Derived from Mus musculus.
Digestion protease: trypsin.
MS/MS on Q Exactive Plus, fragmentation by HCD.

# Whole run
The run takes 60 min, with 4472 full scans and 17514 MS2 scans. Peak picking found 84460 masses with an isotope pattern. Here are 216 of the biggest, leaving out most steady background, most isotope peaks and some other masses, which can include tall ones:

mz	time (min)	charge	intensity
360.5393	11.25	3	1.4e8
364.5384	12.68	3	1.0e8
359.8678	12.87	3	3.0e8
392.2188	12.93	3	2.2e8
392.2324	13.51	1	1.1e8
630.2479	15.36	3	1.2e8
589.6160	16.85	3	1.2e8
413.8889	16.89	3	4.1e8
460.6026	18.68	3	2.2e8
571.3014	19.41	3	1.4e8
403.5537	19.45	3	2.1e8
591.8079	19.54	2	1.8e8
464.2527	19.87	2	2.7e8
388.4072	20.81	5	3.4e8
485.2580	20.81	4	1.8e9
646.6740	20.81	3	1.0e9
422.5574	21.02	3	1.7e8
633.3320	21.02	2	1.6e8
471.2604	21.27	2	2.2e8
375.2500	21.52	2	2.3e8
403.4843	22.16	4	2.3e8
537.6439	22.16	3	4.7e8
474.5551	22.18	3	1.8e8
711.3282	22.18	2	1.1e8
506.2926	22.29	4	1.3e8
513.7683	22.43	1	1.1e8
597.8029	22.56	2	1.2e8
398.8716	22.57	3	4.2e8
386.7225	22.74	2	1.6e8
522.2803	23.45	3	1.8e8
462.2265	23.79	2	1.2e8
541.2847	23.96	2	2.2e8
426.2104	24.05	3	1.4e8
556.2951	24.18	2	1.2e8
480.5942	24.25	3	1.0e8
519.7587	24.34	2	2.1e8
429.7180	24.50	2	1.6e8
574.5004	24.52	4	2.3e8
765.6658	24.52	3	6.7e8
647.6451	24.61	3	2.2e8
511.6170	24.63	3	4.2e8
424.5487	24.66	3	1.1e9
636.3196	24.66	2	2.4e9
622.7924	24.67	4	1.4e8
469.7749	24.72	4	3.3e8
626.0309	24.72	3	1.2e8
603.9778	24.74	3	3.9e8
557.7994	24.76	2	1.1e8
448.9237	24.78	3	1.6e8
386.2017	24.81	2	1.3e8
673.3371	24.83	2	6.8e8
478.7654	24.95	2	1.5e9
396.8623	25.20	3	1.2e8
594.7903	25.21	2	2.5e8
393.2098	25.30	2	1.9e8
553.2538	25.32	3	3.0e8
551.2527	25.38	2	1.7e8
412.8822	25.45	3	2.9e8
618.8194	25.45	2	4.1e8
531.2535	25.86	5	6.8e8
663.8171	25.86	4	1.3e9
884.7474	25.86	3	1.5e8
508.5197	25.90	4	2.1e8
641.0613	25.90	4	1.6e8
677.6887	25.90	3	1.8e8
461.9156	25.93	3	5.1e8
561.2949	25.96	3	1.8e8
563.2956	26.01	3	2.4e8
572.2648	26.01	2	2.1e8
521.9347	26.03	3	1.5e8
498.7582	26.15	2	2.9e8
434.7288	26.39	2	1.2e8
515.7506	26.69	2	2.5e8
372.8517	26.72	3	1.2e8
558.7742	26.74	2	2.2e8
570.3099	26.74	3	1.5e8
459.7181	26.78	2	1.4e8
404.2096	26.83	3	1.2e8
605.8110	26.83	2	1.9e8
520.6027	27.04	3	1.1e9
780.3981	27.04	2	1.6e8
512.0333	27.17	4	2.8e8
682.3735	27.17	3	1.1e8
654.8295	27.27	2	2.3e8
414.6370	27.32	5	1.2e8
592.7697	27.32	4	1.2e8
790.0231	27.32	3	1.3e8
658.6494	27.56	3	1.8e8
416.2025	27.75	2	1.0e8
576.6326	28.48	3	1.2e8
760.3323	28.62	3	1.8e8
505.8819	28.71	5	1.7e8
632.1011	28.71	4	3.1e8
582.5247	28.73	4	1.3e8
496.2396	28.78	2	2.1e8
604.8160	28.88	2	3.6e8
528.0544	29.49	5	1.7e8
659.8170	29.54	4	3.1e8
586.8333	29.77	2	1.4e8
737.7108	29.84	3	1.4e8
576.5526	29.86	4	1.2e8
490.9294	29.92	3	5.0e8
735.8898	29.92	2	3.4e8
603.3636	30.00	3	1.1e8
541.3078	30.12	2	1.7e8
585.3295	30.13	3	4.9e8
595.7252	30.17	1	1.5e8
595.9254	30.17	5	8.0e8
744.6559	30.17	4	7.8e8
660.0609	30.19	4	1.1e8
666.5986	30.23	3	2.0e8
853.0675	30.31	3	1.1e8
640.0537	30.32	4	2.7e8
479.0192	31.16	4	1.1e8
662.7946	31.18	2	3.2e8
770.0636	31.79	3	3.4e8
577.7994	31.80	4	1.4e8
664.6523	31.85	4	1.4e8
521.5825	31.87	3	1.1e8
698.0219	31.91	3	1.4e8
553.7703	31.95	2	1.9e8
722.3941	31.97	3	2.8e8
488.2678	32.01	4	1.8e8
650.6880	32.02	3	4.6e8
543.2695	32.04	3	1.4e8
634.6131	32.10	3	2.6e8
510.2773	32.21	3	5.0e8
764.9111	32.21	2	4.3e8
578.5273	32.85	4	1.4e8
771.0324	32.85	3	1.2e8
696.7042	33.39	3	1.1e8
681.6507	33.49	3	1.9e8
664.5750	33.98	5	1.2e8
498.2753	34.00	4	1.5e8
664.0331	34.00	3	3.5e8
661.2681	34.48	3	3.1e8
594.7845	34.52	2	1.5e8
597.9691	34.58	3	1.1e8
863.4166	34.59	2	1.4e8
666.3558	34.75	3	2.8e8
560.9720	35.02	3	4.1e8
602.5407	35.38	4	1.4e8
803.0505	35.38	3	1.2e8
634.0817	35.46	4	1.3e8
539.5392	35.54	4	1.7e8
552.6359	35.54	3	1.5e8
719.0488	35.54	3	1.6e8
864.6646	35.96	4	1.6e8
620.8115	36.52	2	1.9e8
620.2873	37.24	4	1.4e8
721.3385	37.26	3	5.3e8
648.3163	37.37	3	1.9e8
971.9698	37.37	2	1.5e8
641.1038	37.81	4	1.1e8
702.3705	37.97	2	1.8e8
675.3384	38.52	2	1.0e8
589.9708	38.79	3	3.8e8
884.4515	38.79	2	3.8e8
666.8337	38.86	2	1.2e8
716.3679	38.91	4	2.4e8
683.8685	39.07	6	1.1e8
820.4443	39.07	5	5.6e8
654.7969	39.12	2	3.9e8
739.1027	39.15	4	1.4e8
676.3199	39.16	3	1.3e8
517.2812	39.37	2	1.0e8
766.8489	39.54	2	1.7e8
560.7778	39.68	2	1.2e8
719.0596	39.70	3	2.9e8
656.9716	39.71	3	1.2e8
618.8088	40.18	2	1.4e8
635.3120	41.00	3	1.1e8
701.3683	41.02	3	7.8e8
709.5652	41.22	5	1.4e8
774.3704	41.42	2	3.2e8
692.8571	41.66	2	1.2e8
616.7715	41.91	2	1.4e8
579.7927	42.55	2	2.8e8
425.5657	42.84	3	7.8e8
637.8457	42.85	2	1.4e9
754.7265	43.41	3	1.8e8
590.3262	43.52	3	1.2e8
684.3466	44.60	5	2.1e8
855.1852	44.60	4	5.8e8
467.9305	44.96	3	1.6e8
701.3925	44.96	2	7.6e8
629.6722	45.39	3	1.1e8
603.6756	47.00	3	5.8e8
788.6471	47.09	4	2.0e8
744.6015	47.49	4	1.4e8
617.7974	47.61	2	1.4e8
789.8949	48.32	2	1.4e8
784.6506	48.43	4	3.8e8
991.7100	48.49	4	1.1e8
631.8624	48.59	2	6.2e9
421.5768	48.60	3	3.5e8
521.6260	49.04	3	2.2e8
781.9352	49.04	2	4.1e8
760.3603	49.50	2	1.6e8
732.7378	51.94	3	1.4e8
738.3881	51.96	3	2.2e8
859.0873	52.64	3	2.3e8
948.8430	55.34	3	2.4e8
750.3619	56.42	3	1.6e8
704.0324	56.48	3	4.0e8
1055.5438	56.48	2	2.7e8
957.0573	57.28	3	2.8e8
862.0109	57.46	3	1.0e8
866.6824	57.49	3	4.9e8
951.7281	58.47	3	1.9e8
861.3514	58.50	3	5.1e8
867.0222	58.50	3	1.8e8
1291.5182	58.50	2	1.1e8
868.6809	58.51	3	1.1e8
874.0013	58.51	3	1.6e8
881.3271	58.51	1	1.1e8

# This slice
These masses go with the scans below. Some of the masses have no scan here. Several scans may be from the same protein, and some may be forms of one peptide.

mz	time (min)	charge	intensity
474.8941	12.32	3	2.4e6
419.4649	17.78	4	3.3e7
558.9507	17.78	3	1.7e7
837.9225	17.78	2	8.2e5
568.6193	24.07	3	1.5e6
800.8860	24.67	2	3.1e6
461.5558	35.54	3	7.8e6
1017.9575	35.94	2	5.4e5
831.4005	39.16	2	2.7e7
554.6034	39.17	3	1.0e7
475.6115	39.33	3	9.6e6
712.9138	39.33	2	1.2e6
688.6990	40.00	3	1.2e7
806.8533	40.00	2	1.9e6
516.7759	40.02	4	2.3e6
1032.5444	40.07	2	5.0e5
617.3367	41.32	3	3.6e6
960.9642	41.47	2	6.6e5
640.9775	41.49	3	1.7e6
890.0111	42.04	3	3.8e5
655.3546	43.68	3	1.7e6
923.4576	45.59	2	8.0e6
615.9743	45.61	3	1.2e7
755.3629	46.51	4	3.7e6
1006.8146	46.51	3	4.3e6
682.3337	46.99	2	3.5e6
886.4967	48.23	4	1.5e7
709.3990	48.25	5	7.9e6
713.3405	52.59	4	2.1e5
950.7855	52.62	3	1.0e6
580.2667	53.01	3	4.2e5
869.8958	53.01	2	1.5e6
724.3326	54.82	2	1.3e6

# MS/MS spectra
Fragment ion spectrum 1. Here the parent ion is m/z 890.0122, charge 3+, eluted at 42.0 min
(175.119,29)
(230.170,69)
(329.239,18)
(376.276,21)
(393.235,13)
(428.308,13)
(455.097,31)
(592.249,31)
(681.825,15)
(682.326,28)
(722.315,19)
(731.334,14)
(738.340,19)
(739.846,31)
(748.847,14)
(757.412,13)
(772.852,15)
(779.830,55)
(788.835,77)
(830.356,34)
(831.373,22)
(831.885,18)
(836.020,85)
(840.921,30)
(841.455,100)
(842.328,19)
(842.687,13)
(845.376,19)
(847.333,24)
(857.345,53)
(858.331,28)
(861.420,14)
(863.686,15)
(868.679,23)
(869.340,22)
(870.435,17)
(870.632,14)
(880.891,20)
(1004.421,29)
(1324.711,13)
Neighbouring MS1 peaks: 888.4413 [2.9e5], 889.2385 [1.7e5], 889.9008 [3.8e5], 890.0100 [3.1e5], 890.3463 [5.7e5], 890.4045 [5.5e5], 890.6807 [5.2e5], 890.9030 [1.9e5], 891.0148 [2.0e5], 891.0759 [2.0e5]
Top hit: (tmt)-YYMSDDISRDS(ph)DGM(ox)DEQC(cam)R
Confidence in the match: 85%
Lower-ranked matches: none in contention
Source protein: Transcriptional regulator ATRX (Atrx, Q61687)
Assigned peaks:
175.119: y1 +R
592.249: y4 +EQC(cam)
393.235: b1 +(tmt)-Y
1004.421: b6
738.340: b10^2
847.333: y7-64
772.852: b11-98^2
830.356: b12-98^2
857.345: parent-98^3
868.679: parent-64^3
230.170: tag ion

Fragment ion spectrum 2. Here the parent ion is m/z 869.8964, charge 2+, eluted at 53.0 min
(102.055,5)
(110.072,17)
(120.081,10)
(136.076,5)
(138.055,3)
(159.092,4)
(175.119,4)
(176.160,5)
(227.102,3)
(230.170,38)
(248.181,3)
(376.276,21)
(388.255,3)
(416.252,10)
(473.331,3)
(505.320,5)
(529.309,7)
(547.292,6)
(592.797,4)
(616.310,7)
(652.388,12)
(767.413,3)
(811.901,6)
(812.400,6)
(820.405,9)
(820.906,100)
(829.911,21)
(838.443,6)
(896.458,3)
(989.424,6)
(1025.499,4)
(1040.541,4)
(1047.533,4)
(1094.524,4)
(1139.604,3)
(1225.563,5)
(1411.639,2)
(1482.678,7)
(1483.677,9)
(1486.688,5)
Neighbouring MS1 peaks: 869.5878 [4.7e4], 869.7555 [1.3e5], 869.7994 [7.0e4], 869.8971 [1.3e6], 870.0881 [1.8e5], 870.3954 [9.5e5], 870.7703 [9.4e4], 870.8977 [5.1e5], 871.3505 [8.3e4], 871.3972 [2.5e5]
Top hit: (tmt)-WMS(ph)EEDFEK(tmt)
Confidence in the match: 99%
Lower-ranked matches: none in contention
Source protein: Phosphoenolpyruvate carboxykinase, cytosolic [GTP] (Pck1, Q9Z2V4)
Assigned peaks:
376.276: y1 +K(tmt)
505.320: y2 +E
652.388: y3 +F
767.413: y4 +D
896.458: y5 +E
1025.499: y6 +E
416.252: b1 +(tmt)-W
547.292: b2 +M
1094.524: y7-98
1225.563: y8-98
616.310: b3-98
989.424: b6-98
388.255: a1
820.906: parent-98^2
102.055: immonium E
120.081: immonium F
159.092: immonium W
230.170: tag ion

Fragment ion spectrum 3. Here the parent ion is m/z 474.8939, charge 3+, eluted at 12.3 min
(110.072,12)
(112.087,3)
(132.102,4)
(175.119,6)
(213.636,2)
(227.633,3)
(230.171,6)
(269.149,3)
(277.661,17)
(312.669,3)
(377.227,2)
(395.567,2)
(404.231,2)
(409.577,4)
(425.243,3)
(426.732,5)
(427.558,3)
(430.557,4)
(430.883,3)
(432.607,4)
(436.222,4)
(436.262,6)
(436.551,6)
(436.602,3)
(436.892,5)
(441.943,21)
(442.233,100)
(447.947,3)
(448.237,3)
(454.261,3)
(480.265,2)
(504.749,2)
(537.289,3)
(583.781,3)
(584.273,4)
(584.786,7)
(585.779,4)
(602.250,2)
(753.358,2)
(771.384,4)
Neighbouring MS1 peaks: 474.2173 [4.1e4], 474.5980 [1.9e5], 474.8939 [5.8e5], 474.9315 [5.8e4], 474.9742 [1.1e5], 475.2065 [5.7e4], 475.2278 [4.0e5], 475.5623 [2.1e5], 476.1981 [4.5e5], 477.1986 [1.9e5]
Top hit: (tmt)-SHTSEGPRS(ph)R
Confidence in the match: 80%
Lower-ranked matches: (tmt)-SHT(ph)SEGPRSR 5%
Source protein: Protein NDRG1 (Ndrg1, Q62433)
Assigned peaks under the best match:
175.119: y1 +R
454.261: b2 +(tmt)-SH
227.633: b2^2
771.384: b5 +TSE
277.661: y5-98^2
436.222: y8-98^2
504.749: y9-98^2
537.289: b3-18
269.149: b3-18^2
312.669: b4-18^2
753.358: b5-18
442.233: parent-98^3
110.072: immonium H
112.087: immonium R-17
230.171: tag ion

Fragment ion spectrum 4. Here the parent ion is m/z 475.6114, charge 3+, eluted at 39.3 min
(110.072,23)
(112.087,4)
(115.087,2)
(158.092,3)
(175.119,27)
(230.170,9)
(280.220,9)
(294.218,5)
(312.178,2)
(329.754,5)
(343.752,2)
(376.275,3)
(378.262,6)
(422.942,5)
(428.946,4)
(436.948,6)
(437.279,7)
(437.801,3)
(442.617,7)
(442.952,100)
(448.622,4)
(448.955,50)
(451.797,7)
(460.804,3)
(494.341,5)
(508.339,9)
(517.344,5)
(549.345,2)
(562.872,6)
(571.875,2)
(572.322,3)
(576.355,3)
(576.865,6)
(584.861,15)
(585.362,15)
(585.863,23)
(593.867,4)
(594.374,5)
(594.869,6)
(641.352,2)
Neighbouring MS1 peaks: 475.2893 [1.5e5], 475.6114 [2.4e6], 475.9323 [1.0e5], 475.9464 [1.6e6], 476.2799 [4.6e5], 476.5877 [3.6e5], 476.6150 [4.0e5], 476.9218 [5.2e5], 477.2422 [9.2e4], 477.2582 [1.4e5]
Top hit: (tmt)-K(tmt)VS(ph)FLHR
Confidence in the match: 99%
Lower-ranked matches: none in contention
Source protein: Rho guanine nucleotide exchange factor 10-like protein (Arhgef10l, A2AWP8)
Assigned peaks:
175.119: y1 +R
312.178: y2 +H
294.218: b1^2 +(tmt)-K(tmt)
343.752: b2^2 +V
158.092: y1-17
641.352: y5-98
378.262: b3-98^2
451.797: b4-98^2
508.339: b5-98^2
576.865: b6-98^2
442.952: parent-98^3
110.072: immonium H
112.087: immonium R-17
230.170: tag ion

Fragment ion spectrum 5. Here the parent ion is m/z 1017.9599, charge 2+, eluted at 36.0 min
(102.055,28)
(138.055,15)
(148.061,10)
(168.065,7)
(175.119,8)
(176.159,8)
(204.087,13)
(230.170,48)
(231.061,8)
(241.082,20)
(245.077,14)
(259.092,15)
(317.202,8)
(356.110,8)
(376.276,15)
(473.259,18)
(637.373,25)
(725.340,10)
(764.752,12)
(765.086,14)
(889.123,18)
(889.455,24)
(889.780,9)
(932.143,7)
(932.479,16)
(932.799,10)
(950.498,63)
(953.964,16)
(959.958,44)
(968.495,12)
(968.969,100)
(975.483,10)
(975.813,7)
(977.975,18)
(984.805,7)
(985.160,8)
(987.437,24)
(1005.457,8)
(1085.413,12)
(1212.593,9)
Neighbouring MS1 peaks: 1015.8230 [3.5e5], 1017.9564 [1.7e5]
Top hit: (tmt)-SSS(ph)HDFDPTDSSSK(tmt)
Confidence in the match: 55%
Lower-ranked matches: (tmt)-SS(ph)SHDFDPTDSSSK(tmt) 30%
Source protein: Rho guanine nucleotide exchange factor 12 (Arhgef12, Q8R4H2)
Assigned peaks under the best match:
376.276: y1 +K(tmt)
637.373: y4 +SSS
950.498: y7 +PTD
1212.593: y9 +FD
317.202: b1 +(tmt)-S
1085.413: b7
473.259: b3-98
725.340: b5-98
987.437: b7-98
968.969: parent-98^2
230.170: tag ion

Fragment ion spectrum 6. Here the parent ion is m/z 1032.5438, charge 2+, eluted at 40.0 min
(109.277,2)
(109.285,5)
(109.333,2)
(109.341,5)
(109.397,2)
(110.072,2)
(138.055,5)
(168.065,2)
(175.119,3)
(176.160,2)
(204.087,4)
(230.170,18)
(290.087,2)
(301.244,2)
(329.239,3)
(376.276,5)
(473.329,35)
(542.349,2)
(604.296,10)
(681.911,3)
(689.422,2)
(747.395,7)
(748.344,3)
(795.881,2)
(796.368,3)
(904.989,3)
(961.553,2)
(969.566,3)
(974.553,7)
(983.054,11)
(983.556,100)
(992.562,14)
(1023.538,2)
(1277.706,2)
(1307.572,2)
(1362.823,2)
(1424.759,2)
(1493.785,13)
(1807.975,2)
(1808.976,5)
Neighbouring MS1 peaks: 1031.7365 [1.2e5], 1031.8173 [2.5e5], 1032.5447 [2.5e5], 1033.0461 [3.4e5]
Top hit: (tmt)-VC(cam)DQTSK(tmt)FS(ph)PK(tmt)
Confidence in the match: 99%
Lower-ranked matches: none in contention
Source protein: Transcriptional regulator ATRX (Atrx, Q61687)
Assigned peaks:
376.276: y1 +K(tmt)
473.329: y2 +P
329.239: b1 +(tmt)-V
604.296: b3 +C(cam)D
1424.759: b8
542.349: y3-98
689.422: y4-98
1362.823: y8-98
681.911: y8-98^2
1493.785: b9-98
747.395: b9-98^2
301.244: a1
983.556: parent-98^2
1023.538: parent-18^2
230.170: tag ion

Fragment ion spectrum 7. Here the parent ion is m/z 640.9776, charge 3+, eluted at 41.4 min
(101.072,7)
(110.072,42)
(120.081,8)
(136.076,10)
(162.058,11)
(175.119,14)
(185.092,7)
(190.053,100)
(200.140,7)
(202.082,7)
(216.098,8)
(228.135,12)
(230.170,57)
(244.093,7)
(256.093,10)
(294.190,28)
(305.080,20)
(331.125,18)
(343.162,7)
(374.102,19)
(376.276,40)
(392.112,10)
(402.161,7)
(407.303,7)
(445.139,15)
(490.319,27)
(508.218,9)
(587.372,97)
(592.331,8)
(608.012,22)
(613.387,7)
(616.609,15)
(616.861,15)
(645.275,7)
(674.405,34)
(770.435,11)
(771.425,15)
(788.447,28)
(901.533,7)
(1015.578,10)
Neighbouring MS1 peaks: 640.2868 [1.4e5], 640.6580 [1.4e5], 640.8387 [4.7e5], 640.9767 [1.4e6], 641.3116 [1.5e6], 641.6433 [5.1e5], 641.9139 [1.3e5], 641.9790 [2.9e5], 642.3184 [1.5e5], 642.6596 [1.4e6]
Top hit: (ac)-M(ox)DSASQDINLNSPNK(tmt)
Confidence in the match: 99%
Lower-ranked matches: none in contention
Source protein: Tumor protein D54 (Tpd52l2, Q9CYZ2)
Assigned peaks:
376.276: y1 +K(tmt)
490.319: y2 +N
587.372: y3 +P
294.190: y3^2
674.405: y4 +S
788.447: y5 +N
901.533: y6 +L
1015.578: y7 +N
190.053: b1 +(ac)-M(ox)
305.080: b2 +D
392.112: b3 +S
770.435: y5-18
771.425: y5-17
374.102: b3-18
445.139: b4-18
162.058: a1
185.092: internal-SP
200.140: internal-IN-28
202.082: internal-NS
216.098: internal-SQ
228.135: internal-IN
244.093: internal-QD
331.125: internal-SQD
343.162: internal-DIN
402.161: internal-ASQD
101.072: immonium Q
230.170: tag ion

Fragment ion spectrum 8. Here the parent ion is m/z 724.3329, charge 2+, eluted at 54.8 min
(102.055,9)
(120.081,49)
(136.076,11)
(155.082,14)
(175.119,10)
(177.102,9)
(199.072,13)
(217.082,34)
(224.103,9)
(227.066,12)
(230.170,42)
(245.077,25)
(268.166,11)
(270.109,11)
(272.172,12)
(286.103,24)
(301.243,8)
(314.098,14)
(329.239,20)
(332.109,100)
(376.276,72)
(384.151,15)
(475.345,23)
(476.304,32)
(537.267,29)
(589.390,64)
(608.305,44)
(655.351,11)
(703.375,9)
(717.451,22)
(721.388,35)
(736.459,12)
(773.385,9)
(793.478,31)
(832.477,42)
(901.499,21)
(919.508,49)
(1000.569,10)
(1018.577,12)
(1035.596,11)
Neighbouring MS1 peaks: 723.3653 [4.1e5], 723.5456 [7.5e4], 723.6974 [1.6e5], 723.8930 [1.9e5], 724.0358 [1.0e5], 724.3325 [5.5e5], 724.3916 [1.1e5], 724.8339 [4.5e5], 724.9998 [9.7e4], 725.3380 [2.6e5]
Top hit: (tmt)-VFLQDSVDS(ph)E
Confidence in the match: 99%
Lower-ranked matches: none in contention
Source protein: Interferon-gamma-inducible GTPase 10 (Gm12250, Q0GUM3)
Assigned peaks:
329.239: b1 +(tmt)-V
476.304: b2 +F
589.390: b3 +L
717.451: b4 +Q
832.477: b5 +D
919.508: b6 +S
1018.577: b7 +V
217.082: y2-98
332.109: y3-98
901.499: b6-18
1000.569: b7-18
301.243: a1
102.055: immonium E
120.081: immonium F
230.170: tag ion

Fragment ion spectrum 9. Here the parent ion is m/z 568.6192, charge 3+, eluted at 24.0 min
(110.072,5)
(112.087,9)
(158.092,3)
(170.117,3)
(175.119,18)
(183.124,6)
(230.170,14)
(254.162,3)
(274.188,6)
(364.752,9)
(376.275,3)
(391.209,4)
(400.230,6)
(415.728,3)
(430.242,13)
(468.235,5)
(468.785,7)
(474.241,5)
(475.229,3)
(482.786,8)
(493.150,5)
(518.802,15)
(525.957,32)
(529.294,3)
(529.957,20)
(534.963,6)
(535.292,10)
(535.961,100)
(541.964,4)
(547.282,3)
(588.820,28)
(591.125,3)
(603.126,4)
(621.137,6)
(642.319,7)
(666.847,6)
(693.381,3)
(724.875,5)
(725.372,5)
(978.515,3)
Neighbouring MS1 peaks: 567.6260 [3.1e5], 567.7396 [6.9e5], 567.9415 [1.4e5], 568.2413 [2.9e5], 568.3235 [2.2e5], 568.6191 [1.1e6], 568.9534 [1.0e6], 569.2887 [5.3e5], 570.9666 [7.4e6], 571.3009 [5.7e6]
Top hit: (tmt)-HRPSTGVPDSS(ph)VR
Confidence in the match: 65%
Lower-ranked matches: (tmt)-HRPSTGVPDS(ph)SVR 20%
Source protein: 1-phosphatidylinositol 4,5-bisphosphate phosphodiesterase beta-3 (Plcb3, P51432)
Assigned peaks under the best match:
175.119: y1 +R
274.188: y2 +V
482.786: b7^2
588.820: b9^2 +PD
158.092: y1-17
430.242: y4-98
642.319: y6-98
666.847: b11-98^2
535.961: parent-98^3
254.162: internal-RP
110.072: immonium H
112.087: immonium R-17
230.170: tag ion

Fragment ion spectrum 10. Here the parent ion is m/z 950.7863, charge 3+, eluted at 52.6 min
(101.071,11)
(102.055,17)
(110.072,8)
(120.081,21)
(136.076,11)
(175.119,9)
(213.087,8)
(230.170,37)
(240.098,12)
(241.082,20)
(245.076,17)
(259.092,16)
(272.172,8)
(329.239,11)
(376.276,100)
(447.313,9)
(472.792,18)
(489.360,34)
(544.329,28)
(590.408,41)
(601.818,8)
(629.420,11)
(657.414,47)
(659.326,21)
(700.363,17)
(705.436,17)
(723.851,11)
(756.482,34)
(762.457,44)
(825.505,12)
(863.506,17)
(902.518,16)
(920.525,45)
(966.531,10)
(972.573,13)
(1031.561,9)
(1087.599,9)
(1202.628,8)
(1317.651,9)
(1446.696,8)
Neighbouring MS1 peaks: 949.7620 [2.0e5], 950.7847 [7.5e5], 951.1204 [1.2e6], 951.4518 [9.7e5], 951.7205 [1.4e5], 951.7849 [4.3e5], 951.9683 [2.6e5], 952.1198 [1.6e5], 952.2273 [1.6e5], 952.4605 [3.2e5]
Top hit: (tmt)-VTNIVS(ph)FDDDEEEQGTGDTLK(tmt)
Confidence in the match: 99%
Lower-ranked matches: none in contention
Source protein: Sorting nexin-29 (Snx29, Q9D3S3)
Assigned peaks:
376.276: y1 +K(tmt)
489.360: y2 +L
590.408: y3 +T
705.436: y4 +D
762.457: y5 +G
863.506: y6 +T
920.525: y7 +G
329.239: b1 +(tmt)-V
544.329: b3 +TN
657.414: b4 +I
756.482: b5 +V
902.518: y7-18
1031.561: y8-17
825.505: b6-98
972.573: b7-98
1087.599: b8-98
1202.628: b9-98
1317.651: b10-98
1446.696: b11-98
629.420: a4
241.082: internal-EE-18
245.076: internal-DE
259.092: internal-EE
101.071: immonium Q
102.055: immonium E
120.081: immonium F
230.170: tag ion

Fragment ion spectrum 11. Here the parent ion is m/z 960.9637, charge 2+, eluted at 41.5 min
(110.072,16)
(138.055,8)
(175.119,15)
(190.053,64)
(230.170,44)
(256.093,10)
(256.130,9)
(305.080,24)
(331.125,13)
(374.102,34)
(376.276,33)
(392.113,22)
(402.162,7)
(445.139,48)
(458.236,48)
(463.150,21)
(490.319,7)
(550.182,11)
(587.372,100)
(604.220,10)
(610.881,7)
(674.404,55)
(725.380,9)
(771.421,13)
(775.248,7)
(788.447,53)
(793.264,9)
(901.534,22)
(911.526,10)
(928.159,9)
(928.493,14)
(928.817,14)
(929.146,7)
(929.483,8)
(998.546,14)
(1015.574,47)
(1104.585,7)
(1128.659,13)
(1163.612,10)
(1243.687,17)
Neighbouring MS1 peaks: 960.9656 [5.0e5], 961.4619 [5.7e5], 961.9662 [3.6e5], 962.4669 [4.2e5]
The same neutral mass as scan 7, at another charge and at about the same time. Shared peaks include that scan's b3, y1, y2, y3, y4, y5, y6 and y7.
Top hit: (ac)-M(ox)DSASQDINLNSPNK(tmt)
Confidence in the match: 99%
Lower-ranked matches: none in contention
Source protein: Tumor protein D54 (Tpd52l2, Q9CYZ2)
Assigned peaks:
376.276: y1 +K(tmt)
490.319: y2 +N
587.372: y3 +P
674.404: y4 +S
788.447: y5 +N
901.534: y6 +L
1015.574: y7 +N
1128.659: y8 +I
1243.687: y9 +D
190.053: b1 +(ac)-M(ox)
305.080: b2 +D
392.113: b3 +S
463.150: b4 +A
550.182: b5 +S
793.264: b7 +QD
771.421: y5-17
998.546: y7-17
374.102: b3-18
445.139: b4-18
331.125: internal-SQD
402.162: internal-ASQD
230.170: tag ion

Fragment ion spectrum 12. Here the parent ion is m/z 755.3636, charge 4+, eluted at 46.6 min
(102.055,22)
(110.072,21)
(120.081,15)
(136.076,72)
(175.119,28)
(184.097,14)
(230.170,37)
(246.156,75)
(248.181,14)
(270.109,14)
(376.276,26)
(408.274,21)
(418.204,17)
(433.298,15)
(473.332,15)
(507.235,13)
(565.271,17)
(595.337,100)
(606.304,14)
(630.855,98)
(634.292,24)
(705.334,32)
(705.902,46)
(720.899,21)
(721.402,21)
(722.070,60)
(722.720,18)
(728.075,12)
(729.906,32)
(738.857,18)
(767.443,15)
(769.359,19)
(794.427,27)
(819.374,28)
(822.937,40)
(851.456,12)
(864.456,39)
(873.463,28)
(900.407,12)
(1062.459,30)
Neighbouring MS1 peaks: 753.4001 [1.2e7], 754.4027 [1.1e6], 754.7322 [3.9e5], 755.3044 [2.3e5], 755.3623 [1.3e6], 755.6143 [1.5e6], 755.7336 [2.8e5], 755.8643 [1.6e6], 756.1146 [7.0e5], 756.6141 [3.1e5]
Top hit: (tmt)-IK(tmt)DC(cam)VDAPTEGTLNENAS(ph)FGDAR
Confidence in the match: 99%
Lower-ranked matches: none in contention
Source protein: Large neutral amino acids transporter small subunit 3 (Slc43a1, Q8BSM7)
Assigned peaks:
175.119: y1 +R
246.156: y2 +A
418.204: y4 +GD
565.271: y5 +F
408.274: b3^2 +(tmt)-IK(tmt)D
595.337: b6^2 +C(cam)VD
630.855: b7^2 +A
729.906: b9^2 +PT
794.427: b10^2 +E
822.937: b11^2 +G
873.463: b12^2 +T
634.292: y6-98
705.334: y7-98
819.374: y8-98
1062.459: y10-98
720.899: b9-18^2
864.456: b12-18^2
102.055: immonium E
120.081: immonium F
230.170: tag ion
721.402: b9-18^2 iso1

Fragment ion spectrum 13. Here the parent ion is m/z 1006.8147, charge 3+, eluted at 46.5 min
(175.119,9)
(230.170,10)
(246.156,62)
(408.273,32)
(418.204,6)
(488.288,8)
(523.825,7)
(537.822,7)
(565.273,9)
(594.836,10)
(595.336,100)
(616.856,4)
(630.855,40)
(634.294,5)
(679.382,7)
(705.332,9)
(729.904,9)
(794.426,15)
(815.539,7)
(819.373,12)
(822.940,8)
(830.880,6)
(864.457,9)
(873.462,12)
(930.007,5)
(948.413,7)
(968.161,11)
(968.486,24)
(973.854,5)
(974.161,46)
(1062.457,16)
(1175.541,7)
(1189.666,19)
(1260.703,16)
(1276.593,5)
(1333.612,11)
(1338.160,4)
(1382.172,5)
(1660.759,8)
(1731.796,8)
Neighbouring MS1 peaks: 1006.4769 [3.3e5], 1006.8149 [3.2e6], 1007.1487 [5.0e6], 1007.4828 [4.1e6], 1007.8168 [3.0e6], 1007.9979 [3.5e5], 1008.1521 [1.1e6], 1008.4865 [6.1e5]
The same neutral mass as scan 12, at another charge and at about the same time. Recurring here: scan 12's b9^2, b10^2, b11^2, b12^2, y1, y2, y4 and y5.
Top hit: (tmt)-IK(tmt)DC(cam)VDAPTEGTLNENAS(ph)FGDAR
Confidence in the match: 99%
Lower-ranked matches: none in contention
Source protein: Large neutral amino acids transporter small subunit 3 (Slc43a1, Q8BSM7)
Assigned peaks:
175.119: y1 +R
246.156: y2 +A
418.204: y4 +GD
565.273: y5 +F
815.539: b3 +(tmt)-IK(tmt)D
408.273: b3^2
488.288: b4^2 +C(cam)
537.822: b5^2 +V
1189.666: b6 +D
595.336: b6^2
1260.703: b7 +A
630.855: b7^2
679.382: b8^2 +P
729.904: b9^2 +T
794.426: b10^2 +E
822.940: b11^2 +G
873.462: b12^2 +T
930.007: b13^2 +L
634.294: y6-98
705.332: y7-98
819.373: y8-98
948.413: y9-98
1062.457: y10-98
1175.541: y11-98
1276.593: y12-98
1333.612: y13-98
1660.759: y16-98
830.880: y16-98^2
1731.796: y17-98
864.457: b12-18^2
1338.160: b21-98^2
974.161: parent-98^3
230.170: tag ion

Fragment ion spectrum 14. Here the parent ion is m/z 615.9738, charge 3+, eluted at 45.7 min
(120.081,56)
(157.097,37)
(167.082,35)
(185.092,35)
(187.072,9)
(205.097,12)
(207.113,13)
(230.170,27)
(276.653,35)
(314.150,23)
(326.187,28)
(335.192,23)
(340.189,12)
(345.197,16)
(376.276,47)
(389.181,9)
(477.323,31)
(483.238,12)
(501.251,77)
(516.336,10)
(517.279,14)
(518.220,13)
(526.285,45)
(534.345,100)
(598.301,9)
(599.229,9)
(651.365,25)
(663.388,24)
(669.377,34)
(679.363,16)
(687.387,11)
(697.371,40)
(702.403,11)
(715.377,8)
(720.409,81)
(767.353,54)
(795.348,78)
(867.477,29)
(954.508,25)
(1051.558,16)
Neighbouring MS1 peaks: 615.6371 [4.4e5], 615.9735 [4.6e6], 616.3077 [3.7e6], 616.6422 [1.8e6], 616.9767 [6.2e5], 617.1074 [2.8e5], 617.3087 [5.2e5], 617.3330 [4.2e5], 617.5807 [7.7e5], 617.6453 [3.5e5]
Top hit: (tmt)-DSS(ph)PVPSFGEGTK(tmt)
Confidence in the match: 80%
Lower-ranked matches: (tmt)-DS(ph)SPVPSFGEGTK(tmt) 20%
Source protein: Family with sequence similarity 98, member C (Fam98c, E9PYD1)
Assigned peaks under the best match:
376.276: y1 +K(tmt)
477.323: y2 +T
534.345: y3 +G
663.388: y4 +E
720.409: y5 +G
867.477: y6 +F
954.508: y7 +S
1051.558: y8 +P
526.285: y8^2
345.197: b1 +(tmt)-D
599.229: b3 +SS(ph)
795.348: b5 +PV
516.336: y3-18
702.403: y5-18
517.279: y8-18^2
501.251: b3-98
598.301: b4-98
697.371: b5-98
767.353: a5
157.097: internal-PS-28
167.082: internal-PS-18
185.092: internal-PS
187.072: internal-GE
205.097: internal-FG
389.181: internal-PSFG
518.220: internal-PSFGE
120.081: immonium F
230.170: tag ion

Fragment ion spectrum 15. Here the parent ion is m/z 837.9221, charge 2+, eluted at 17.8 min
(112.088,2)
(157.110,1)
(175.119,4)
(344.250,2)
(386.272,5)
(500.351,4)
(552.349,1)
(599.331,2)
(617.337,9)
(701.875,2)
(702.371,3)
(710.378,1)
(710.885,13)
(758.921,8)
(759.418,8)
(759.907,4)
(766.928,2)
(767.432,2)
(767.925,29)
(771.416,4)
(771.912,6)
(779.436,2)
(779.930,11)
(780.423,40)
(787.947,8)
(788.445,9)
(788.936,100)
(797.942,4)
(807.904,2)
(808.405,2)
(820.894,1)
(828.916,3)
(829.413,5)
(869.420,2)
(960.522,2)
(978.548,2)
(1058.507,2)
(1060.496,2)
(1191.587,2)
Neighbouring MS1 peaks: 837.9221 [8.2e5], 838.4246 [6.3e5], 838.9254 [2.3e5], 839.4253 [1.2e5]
Top hit: (tmt)-RPS(ph)RHDNSAIGR
Confidence in the match: 90%
Lower-ranked matches: none in contention
Source protein: Rho guanine nucleotide exchange factor 12 (Arhgef12, Q8R4H2)
Assigned peaks:
175.119: y1 +R
617.337: y6
869.420: y8 +HD
386.272: b1 +(tmt)-R
1058.507: b6
157.110: y1-18
599.331: y6-18
552.349: b3-98
701.875: b11-98^2
788.936: parent-98^2
828.916: parent-18^2
829.413: parent-17^2
112.088: immonium R-17

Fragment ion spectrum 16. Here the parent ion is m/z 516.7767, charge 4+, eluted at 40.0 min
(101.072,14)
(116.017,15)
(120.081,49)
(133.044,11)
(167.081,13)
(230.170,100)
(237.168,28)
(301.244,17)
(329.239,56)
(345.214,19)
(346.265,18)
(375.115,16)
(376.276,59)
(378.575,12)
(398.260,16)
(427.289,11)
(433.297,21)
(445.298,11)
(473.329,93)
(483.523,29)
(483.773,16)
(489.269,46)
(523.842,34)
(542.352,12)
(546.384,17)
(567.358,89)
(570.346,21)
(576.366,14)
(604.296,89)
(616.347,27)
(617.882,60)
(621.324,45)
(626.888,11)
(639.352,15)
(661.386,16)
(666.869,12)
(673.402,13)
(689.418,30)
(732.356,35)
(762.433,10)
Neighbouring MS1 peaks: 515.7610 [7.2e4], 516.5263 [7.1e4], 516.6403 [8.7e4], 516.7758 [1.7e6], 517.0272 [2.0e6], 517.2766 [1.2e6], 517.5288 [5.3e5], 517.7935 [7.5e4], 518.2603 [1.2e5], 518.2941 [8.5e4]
The same neutral mass as scan 6, at another charge and at about the same time. Recurring here: scan 6's b1, b3, y1 and y2.
Top hit: (tmt)-VC(cam)DQTSK(tmt)FS(ph)PK(tmt)
Confidence in the match: 99%
Lower-ranked matches: none in contention
Source protein: Transcriptional regulator ATRX (Atrx, Q61687)
Assigned peaks:
376.276: y1 +K(tmt)
473.329: y2 +P
237.168: y2^2
616.347: y6^2
666.869: y7^2 +T
329.239: b1 +(tmt)-V
489.269: b2 +C(cam)
604.296: b3 +D
732.356: b4 +Q
639.352: b7^2 +TSK(tmt)
542.352: y3-98
689.418: y4-98
345.214: y4-98^2
523.842: y5-98^2
567.358: y6-98^2
617.882: y7-98^2
301.244: a1
427.289: internal-SK(tmt)-18
445.298: internal-SK(tmt)
101.072: immonium Q
120.081: immonium F
133.044: immonium C(cam)
230.170: tag ion

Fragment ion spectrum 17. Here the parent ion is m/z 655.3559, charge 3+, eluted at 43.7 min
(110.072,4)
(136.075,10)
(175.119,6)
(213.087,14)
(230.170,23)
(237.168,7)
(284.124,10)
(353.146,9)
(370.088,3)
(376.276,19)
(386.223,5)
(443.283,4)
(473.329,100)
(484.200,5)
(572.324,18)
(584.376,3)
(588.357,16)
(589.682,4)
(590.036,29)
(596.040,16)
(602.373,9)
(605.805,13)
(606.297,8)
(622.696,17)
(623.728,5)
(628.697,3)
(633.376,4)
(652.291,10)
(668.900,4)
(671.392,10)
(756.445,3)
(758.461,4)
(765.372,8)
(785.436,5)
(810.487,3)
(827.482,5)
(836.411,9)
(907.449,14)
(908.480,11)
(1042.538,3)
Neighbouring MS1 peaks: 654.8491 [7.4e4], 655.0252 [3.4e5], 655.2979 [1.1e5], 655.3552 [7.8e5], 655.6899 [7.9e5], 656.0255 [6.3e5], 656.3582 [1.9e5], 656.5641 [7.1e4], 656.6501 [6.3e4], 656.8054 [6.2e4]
Top hit: (tmt)-AAAEVNQEYGLDPK(tmt) picked at isotope +1
Confidence in the match: 90%
Lower-ranked matches: none in contention
Assigned peaks:
376.276: y1 +K(tmt)
473.329: y2 +P
237.168: y2^2
588.357: y3 +D
758.461: y5 +GL
443.283: b3 +(tmt)-AAA
572.324: b4 +E
671.392: b5 +V
785.436: b6 +N
1042.538: b8 +QE
213.087: internal-DP
136.075: immonium Y
230.170: tag ion

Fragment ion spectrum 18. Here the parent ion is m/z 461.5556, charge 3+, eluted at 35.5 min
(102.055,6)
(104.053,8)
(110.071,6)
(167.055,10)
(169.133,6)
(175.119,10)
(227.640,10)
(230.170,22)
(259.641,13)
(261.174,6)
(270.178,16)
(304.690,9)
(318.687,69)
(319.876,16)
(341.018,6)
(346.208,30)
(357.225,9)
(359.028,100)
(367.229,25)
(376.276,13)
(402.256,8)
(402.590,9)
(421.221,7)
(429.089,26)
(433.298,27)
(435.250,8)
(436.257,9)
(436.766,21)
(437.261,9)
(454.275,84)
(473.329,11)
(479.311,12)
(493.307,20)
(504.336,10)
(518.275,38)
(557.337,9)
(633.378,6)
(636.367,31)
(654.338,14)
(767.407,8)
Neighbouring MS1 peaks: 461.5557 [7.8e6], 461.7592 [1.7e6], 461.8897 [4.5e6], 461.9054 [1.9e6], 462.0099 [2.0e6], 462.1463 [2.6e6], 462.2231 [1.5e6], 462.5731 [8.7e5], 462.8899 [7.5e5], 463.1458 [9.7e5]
Top hit: (tmt)-HSIS(ph)MPVM(ox)R
Confidence in the match: 50%
Lower-ranked matches: (tmt)-HS(ph)ISMPVM(ox)R 45%
Source protein: Tumor protein D54 (Tpd52l2, Q9CYZ2)
Assigned peaks under the best match:
175.119: y1 +R
421.221: y3 +VM(ox)
518.275: y4 +P
259.641: y4^2
367.229: b1 +(tmt)-H
357.225: y3-64
454.275: y4-64
227.640: y4-64^2
636.367: b4-98
318.687: b4-98^2
767.407: b5-98
104.053: immonium M
110.071: immonium H
230.170: tag ion

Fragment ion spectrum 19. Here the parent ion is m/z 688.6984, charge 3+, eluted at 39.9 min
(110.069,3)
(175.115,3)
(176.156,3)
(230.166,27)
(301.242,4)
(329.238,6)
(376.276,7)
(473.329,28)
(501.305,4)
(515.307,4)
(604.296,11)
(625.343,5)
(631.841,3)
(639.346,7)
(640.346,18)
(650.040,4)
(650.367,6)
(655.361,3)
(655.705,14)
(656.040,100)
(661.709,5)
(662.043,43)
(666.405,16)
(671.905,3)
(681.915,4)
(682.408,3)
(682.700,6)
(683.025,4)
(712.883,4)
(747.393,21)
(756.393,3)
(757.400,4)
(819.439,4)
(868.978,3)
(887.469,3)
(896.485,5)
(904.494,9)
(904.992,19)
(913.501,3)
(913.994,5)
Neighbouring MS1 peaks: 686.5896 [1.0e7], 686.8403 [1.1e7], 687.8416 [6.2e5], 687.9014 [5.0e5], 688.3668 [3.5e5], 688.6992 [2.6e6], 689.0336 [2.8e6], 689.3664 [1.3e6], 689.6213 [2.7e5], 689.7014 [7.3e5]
Same neutral mass as scan 6, at another charge and at about the same time. Shared peaks include that scan's b1, b3, y1 and y2.
Top hit: (tmt)-VC(cam)DQTSK(tmt)FS(ph)PK(tmt)
Confidence in the match: 98%
Lower-ranked matches: none in contention
Source protein: Transcriptional regulator ATRX (Atrx, Q61687)
Assigned peaks:
376.276: y1 +K(tmt)
473.329: y2 +P
329.238: b1 +(tmt)-V
604.296: b3 +C(cam)D
639.346: b7^2
712.883: b8^2 +F
681.915: y8-98^2
819.439: y10-98^2
747.393: b9-98^2
301.242: a1
656.040: parent-98^3
682.700: parent-18^3
683.025: parent-17^3

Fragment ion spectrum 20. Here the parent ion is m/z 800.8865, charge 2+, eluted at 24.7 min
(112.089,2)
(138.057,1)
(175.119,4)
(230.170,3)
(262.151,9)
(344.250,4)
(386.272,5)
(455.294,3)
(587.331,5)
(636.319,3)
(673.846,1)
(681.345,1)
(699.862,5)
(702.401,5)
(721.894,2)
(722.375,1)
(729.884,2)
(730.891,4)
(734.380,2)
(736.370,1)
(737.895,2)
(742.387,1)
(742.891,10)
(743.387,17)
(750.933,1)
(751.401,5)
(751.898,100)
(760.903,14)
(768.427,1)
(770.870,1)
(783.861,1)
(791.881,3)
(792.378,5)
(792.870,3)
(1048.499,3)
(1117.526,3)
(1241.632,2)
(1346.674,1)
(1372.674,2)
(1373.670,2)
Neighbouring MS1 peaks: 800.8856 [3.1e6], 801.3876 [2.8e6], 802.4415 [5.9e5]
Top hit: (tmt)-RS(ph)GATGGLSGGESR
Confidence in the match: 70%
Lower-ranked matches: (tmt)-RSGATGGLS(ph)GGESR 15%
Source protein: Centromere protein V (Cenpv, Q9CXS4)
Assigned peaks under the best match:
175.119: y1 +R
262.151: y2 +S
1048.499: y12
386.272: b1 +(tmt)-R
1117.526: y13-98
455.294: b2-98
1241.632: b12-98
751.898: parent-98^2
791.881: parent-18^2
792.378: parent-17^2
230.170: tag ion

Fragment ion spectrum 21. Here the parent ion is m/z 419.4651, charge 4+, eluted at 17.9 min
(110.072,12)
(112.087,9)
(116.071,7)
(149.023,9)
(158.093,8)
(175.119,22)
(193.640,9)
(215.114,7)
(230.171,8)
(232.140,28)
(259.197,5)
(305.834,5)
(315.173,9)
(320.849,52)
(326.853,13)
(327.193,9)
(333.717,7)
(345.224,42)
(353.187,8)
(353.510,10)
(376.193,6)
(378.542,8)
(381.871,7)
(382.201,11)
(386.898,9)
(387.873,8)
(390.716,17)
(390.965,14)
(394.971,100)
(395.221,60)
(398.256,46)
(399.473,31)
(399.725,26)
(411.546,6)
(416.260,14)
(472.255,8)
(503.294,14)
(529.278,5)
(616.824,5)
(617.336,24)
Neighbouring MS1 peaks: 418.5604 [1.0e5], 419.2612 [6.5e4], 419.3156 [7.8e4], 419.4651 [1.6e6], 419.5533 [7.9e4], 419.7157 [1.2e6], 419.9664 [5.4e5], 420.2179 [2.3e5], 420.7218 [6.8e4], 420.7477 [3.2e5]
Top hit: (tmt)-RPS(ph)RHDNSAIGR
Confidence in the match: 99%
Lower-ranked matches: none in contention
Source protein: Rho guanine nucleotide exchange factor 12 (Arhgef12, Q8R4H2)
Assigned peaks:
175.119: y1 +R
232.140: y2 +G
345.224: y3 +I
416.260: y4 +A
503.294: y5 +S
617.336: y6 +N
193.640: b1^2 +(tmt)-R
353.510: b6^3
158.093: y1-17
215.114: y2-17
616.824: b9-98^2
394.971: parent-98^4
110.072: immonium H
112.087: immonium R-17
230.171: tag ion
395.221: parent-98^4 iso1

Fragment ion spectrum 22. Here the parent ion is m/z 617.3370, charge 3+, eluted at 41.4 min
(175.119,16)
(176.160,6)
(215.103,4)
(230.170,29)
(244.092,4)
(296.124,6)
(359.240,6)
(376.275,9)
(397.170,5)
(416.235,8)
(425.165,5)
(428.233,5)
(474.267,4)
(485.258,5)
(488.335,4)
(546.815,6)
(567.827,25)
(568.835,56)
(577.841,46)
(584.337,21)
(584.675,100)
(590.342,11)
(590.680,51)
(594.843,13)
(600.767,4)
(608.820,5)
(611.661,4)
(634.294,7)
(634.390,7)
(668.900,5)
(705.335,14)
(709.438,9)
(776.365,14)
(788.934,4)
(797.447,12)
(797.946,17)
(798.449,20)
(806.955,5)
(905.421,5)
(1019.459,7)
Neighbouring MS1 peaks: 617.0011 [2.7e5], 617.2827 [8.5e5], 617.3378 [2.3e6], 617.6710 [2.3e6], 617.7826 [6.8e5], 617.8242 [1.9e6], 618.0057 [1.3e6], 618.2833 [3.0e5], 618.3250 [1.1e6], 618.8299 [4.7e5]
Top hit: (tmt)-ADS(ph)YEK(tmt)LEK(tmt)
Confidence in the match: 50%
Lower-ranked matches: none in contention
Source protein: Cyclin-dependent kinase 14 (Cdk14, O35495), if the peptide is right
Assigned peaks:
376.275: y1 +K(tmt)
488.335: y4^2 +K(tmt)LE
634.390: y6^2 +YE
416.235: b2 +(tmt)-AD
668.900: y7-98^2
485.258: b3-98
584.675: parent-98^3
611.661: parent-17^3
230.170: tag ion

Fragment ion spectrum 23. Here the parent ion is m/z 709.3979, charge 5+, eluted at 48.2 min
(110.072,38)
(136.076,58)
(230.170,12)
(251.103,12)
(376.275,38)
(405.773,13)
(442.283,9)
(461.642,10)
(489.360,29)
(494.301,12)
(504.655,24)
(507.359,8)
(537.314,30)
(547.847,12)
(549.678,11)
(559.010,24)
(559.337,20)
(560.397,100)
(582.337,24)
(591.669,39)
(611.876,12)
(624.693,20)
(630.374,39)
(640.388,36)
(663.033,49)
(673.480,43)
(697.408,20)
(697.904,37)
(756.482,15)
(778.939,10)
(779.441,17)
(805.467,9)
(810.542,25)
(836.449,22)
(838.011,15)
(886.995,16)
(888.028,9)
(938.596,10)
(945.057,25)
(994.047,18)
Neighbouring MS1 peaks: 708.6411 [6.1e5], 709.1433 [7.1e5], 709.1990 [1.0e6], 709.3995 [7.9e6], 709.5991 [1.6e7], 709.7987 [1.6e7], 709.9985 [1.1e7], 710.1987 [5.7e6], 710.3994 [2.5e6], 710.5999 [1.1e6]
Top hit: (tmt)-K(tmt)K(tmt)S(ph)QIQEYVDYNGGAGVQHIALK(tmt)
Confidence in the match: 99%
Lower-ranked matches: none in contention
Source protein: 4-hydroxyphenylpyruvate dioxygenase (Hpd, P49429)
Assigned peaks:
376.275: y1 +K(tmt)
489.360: y2 +L
560.397: y3 +A
673.480: y4 +I
810.542: y5 +H
405.773: y5^2
938.596: y6 +Q
547.847: y8^2 +GV
611.876: y10^2 +GA
640.388: y11^2 +G
697.408: y12^2 +N
778.939: y13^2 +Y
836.449: y14^2 +D
494.301: b6^3
805.467: b7^2 +E
537.314: b7^3
886.995: b8^2 +Y
591.669: b8^3
624.693: b9^3 +V
994.047: b10^2 +D
663.033: b10^3
507.359: b3-98^2
756.482: b7-98^2
838.011: b8-98^2
945.057: b10-98^2
110.072: immonium H
136.076: immonium Y
230.170: tag ion
779.441: y13^2 iso1

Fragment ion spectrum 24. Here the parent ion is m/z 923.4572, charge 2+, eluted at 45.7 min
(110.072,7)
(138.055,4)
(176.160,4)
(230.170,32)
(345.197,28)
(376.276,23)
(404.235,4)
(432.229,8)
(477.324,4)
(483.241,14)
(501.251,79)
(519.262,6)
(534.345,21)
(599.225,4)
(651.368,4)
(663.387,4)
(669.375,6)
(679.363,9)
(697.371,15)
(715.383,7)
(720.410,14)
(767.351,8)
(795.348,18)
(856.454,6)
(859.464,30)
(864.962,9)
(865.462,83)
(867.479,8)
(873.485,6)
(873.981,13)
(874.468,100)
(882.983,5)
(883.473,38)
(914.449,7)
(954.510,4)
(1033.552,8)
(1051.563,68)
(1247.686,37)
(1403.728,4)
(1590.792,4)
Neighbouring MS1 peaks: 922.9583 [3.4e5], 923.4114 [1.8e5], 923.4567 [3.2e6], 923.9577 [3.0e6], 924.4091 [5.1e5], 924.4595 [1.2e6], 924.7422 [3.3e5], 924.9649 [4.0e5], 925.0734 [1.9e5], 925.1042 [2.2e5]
Top hit: (tmt)-DSS(ph)PVPSFGEGTK(tmt)
Confidence in the match: 99%
Lower-ranked matches: none in contention
Source protein: Family with sequence similarity 98, member C (Fam98c, E9PYD1)
Assigned peaks:
376.276: y1 +K(tmt)
477.324: y2 +T
534.345: y3 +G
663.387: y4 +E
720.410: y5 +G
867.479: y6 +F
954.510: y7 +S
1051.563: y8 +P
1247.686: y10 +PV
345.197: b1 +(tmt)-D
432.229: b2 +S
599.225: b3 +S(ph)
795.348: b5 +PV
1033.552: y8-18
1403.728: y12-98
501.251: b3-98
697.371: b5-98
404.235: a2
767.351: a5
874.468: parent-98^2
914.449: parent-18^2
230.170: tag ion

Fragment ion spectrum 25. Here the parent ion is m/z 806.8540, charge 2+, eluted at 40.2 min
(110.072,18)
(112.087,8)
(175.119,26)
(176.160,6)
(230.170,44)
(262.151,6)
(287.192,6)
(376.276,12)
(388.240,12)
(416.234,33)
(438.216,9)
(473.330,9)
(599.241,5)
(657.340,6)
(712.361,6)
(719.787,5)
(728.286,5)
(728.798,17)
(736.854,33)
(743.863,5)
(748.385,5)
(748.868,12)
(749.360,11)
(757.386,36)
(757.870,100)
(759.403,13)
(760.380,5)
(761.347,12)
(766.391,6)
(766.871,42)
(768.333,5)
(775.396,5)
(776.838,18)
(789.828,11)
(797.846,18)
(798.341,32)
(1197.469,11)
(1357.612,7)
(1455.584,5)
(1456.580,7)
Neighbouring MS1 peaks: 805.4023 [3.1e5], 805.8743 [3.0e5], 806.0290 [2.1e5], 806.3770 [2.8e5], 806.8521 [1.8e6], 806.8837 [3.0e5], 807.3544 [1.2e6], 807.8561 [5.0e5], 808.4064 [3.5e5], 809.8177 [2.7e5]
Top hit: unassigned

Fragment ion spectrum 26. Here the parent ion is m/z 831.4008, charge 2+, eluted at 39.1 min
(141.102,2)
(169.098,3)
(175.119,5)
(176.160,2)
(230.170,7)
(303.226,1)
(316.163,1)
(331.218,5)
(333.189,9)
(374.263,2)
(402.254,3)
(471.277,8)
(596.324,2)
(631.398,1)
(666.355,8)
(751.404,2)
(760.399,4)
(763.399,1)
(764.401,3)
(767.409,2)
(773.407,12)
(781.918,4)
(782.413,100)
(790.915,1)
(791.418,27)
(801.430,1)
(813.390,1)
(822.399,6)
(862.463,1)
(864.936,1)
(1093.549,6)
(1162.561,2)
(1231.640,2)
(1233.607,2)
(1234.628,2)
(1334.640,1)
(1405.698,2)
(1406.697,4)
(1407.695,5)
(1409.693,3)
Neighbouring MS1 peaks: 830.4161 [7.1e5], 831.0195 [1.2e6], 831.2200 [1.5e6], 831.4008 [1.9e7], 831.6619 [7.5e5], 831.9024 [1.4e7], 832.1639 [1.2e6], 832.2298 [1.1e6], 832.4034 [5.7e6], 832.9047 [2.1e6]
Top hit: (tmt)-TAS(ph)GSSVTSLEGTR
Confidence in the match: 98%
Lower-ranked matches: none in contention
Source protein: Protein NDRG1 (Ndrg1, Q62433)
Assigned peaks:
175.119: y1 +R
333.189: y3 +GT
763.399: y7
862.463: y8 +V
1093.549: y11 +GSS
331.218: b1 +(tmt)-T
402.254: b2 +A
316.163: y3-17
1162.561: y12-98
1233.607: y13-98
471.277: b3-98
801.430: b7-98
1231.640: b11-98
303.226: a1
374.263: a2
782.413: parent-98^2
822.399: parent-18^2
230.170: tag ion

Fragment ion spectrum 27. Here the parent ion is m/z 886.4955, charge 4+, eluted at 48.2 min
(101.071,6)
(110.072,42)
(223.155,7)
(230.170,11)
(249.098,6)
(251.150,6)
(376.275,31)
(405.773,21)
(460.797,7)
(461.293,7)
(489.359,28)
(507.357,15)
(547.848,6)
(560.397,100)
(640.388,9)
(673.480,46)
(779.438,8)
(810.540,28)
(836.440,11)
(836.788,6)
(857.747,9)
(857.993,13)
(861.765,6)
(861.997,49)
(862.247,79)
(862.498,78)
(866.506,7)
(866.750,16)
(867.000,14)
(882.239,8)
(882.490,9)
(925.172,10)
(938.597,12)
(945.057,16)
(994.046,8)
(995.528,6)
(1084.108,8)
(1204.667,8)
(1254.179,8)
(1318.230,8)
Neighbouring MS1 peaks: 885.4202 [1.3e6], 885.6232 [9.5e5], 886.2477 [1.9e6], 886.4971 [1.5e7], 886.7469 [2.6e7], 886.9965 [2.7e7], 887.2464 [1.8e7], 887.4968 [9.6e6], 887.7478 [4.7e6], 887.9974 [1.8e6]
The same neutral mass as scan 23, in a different charge state and at about the same time. Recurring here: that scan's y2, y3, y4, y5, y5^2, y6, y8^2 and y11^2.
Top hit: (tmt)-K(tmt)K(tmt)S(ph)QIQEYVDYNGGAGVQHIALK(tmt)
Confidence in the match: 99%
Lower-ranked matches: none in contention
Source protein: 4-hydroxyphenylpyruvate dioxygenase (Hpd, P49429)
Assigned peaks:
376.275: y1 +K(tmt)
489.359: y2 +L
560.397: y3 +A
673.480: y4 +I
810.540: y5 +H
405.773: y5^2
938.597: y6 +Q
547.848: y8^2 +GV
640.388: y11^2 +GGA
994.046: b10^2
461.293: y6-17^2
507.357: b3-98^2
945.057: b10-98^2
1204.667: b16-98^2
1318.230: b18-98^2
861.997: parent-98^4
882.239: parent-17^4
223.155: internal-HI-28
251.150: internal-HI
101.071: immonium Q
110.072: immonium H
230.170: tag ion
862.247: parent-98^4 iso1
862.498: parent-98^4 iso2
882.490: parent-17^4 iso1

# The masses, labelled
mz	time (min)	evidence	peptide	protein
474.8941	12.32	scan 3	(tmt)-SHTSEGPRS(ph)R (site uncertain)	Ndrg1
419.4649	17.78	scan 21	(tmt)-RPS(ph)RHDNSAIGR	Arhgef12
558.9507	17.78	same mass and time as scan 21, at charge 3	(tmt)-RPS(ph)RHDNSAIGR	Arhgef12
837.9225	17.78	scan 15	(tmt)-RPS(ph)RHDNSAIGR	Arhgef12
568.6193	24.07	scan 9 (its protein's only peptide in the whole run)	(tmt)-HRPSTGVPDSS(ph)VR (site uncertain)	Plcb3 (rests on one peptide)
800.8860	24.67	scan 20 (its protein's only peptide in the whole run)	(tmt)-RS(ph)GATGGLSGGESR (site uncertain)	Cenpv (rests on one peptide)
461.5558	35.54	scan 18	(tmt)-HSIS(ph)MPVM(ox)R (site uncertain)	Tpd52l2
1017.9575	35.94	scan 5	(tmt)-SSS(ph)HDFDPTDSSSK(tmt) (site uncertain)	Arhgef12
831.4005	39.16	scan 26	(tmt)-TAS(ph)GSSVTSLEGTR	Ndrg1
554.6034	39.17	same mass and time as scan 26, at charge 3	(tmt)-TAS(ph)GSSVTSLEGTR	Ndrg1
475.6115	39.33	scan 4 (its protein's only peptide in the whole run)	(tmt)-K(tmt)VS(ph)FLHR	Arhgef10l (rests on one peptide)
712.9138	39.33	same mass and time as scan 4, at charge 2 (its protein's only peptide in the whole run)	(tmt)-K(tmt)VS(ph)FLHR	Arhgef10l (rests on one peptide)
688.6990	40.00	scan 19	(tmt)-VC(cam)DQTSK(tmt)FS(ph)PK(tmt)	Atrx
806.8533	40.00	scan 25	unknown	-
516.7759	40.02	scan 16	(tmt)-VC(cam)DQTSK(tmt)FS(ph)PK(tmt)	Atrx
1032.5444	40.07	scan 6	(tmt)-VC(cam)DQTSK(tmt)FS(ph)PK(tmt)	Atrx
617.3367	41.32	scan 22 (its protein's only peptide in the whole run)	(tmt)-ADS(ph)YEK(tmt)LEK(tmt) (only a guess)	Cdk14, if the peptide is right (rests on one peptide)
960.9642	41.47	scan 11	(ac)-M(ox)DSASQDINLNSPNK(tmt)	Tpd52l2
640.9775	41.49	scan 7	(ac)-M(ox)DSASQDINLNSPNK(tmt)	Tpd52l2
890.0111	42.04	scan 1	(tmt)-YYMSDDISRDS(ph)DGM(ox)DEQC(cam)R	Atrx
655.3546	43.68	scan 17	(tmt)-AAAEVNQEYGLDPK(tmt) picked at isotope +1	-
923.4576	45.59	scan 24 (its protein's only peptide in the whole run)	(tmt)-DSS(ph)PVPSFGEGTK(tmt)	Fam98c (rests on one peptide)
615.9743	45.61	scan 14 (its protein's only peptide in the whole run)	(tmt)-DSS(ph)PVPSFGEGTK(tmt) (site uncertain)	Fam98c (rests on one peptide)
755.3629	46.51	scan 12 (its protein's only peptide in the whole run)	(tmt)-IK(tmt)DC(cam)VDAPTEGTLNENAS(ph)FGDAR	Slc43a1 (rests on one peptide)
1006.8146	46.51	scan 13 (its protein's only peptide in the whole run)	(tmt)-IK(tmt)DC(cam)VDAPTEGTLNENAS(ph)FGDAR	Slc43a1 (rests on one peptide)
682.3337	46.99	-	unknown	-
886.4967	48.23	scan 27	(tmt)-K(tmt)K(tmt)S(ph)QIQEYVDYNGGAGVQHIALK(tmt)	Hpd
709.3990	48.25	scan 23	(tmt)-K(tmt)K(tmt)S(ph)QIQEYVDYNGGAGVQHIALK(tmt)	Hpd
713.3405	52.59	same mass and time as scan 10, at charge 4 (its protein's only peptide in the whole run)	(tmt)-VTNIVS(ph)FDDDEEEQGTGDTLK(tmt)	Snx29 (rests on one peptide)
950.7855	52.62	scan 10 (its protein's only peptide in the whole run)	(tmt)-VTNIVS(ph)FDDDEEEQGTGDTLK(tmt)	Snx29 (rests on one peptide)
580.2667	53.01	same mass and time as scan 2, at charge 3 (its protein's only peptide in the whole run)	(tmt)-WMS(ph)EEDFEK(tmt)	Pck1 (rests on one peptide)
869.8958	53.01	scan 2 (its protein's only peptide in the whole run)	(tmt)-WMS(ph)EEDFEK(tmt)	Pck1 (rests on one peptide)
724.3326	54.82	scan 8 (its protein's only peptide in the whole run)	(tmt)-VFLQDSVDS(ph)E	Gm12250 (rests on one peptide)

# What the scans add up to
- Scans 1, 6, 16 and 19: 2 peptides of Transcriptional regulator ATRX (Atrx, Q61687). These scans cover residues 202-220 and 307-317 of its 2476 residues.
- Scans 3 and 26: 2 peptides of Protein NDRG1 (Ndrg1, Q62433). These scans cover residues 328-341 and 344-353 of its 394 residues.
- Scans 5, 15 and 21: 2 peptides of Rho guanine nucleotide exchange factor 12 (Arhgef12, Q8R4H2). These scans cover residues 39-52 and 606-617 of its 1543 residues.
- Scans 7, 11 and 18: 2 peptides of Tumor protein D54 (Tpd52l2, Q9CYZ2). These scans cover residues 1-15 and 165-173 of its 220 residues.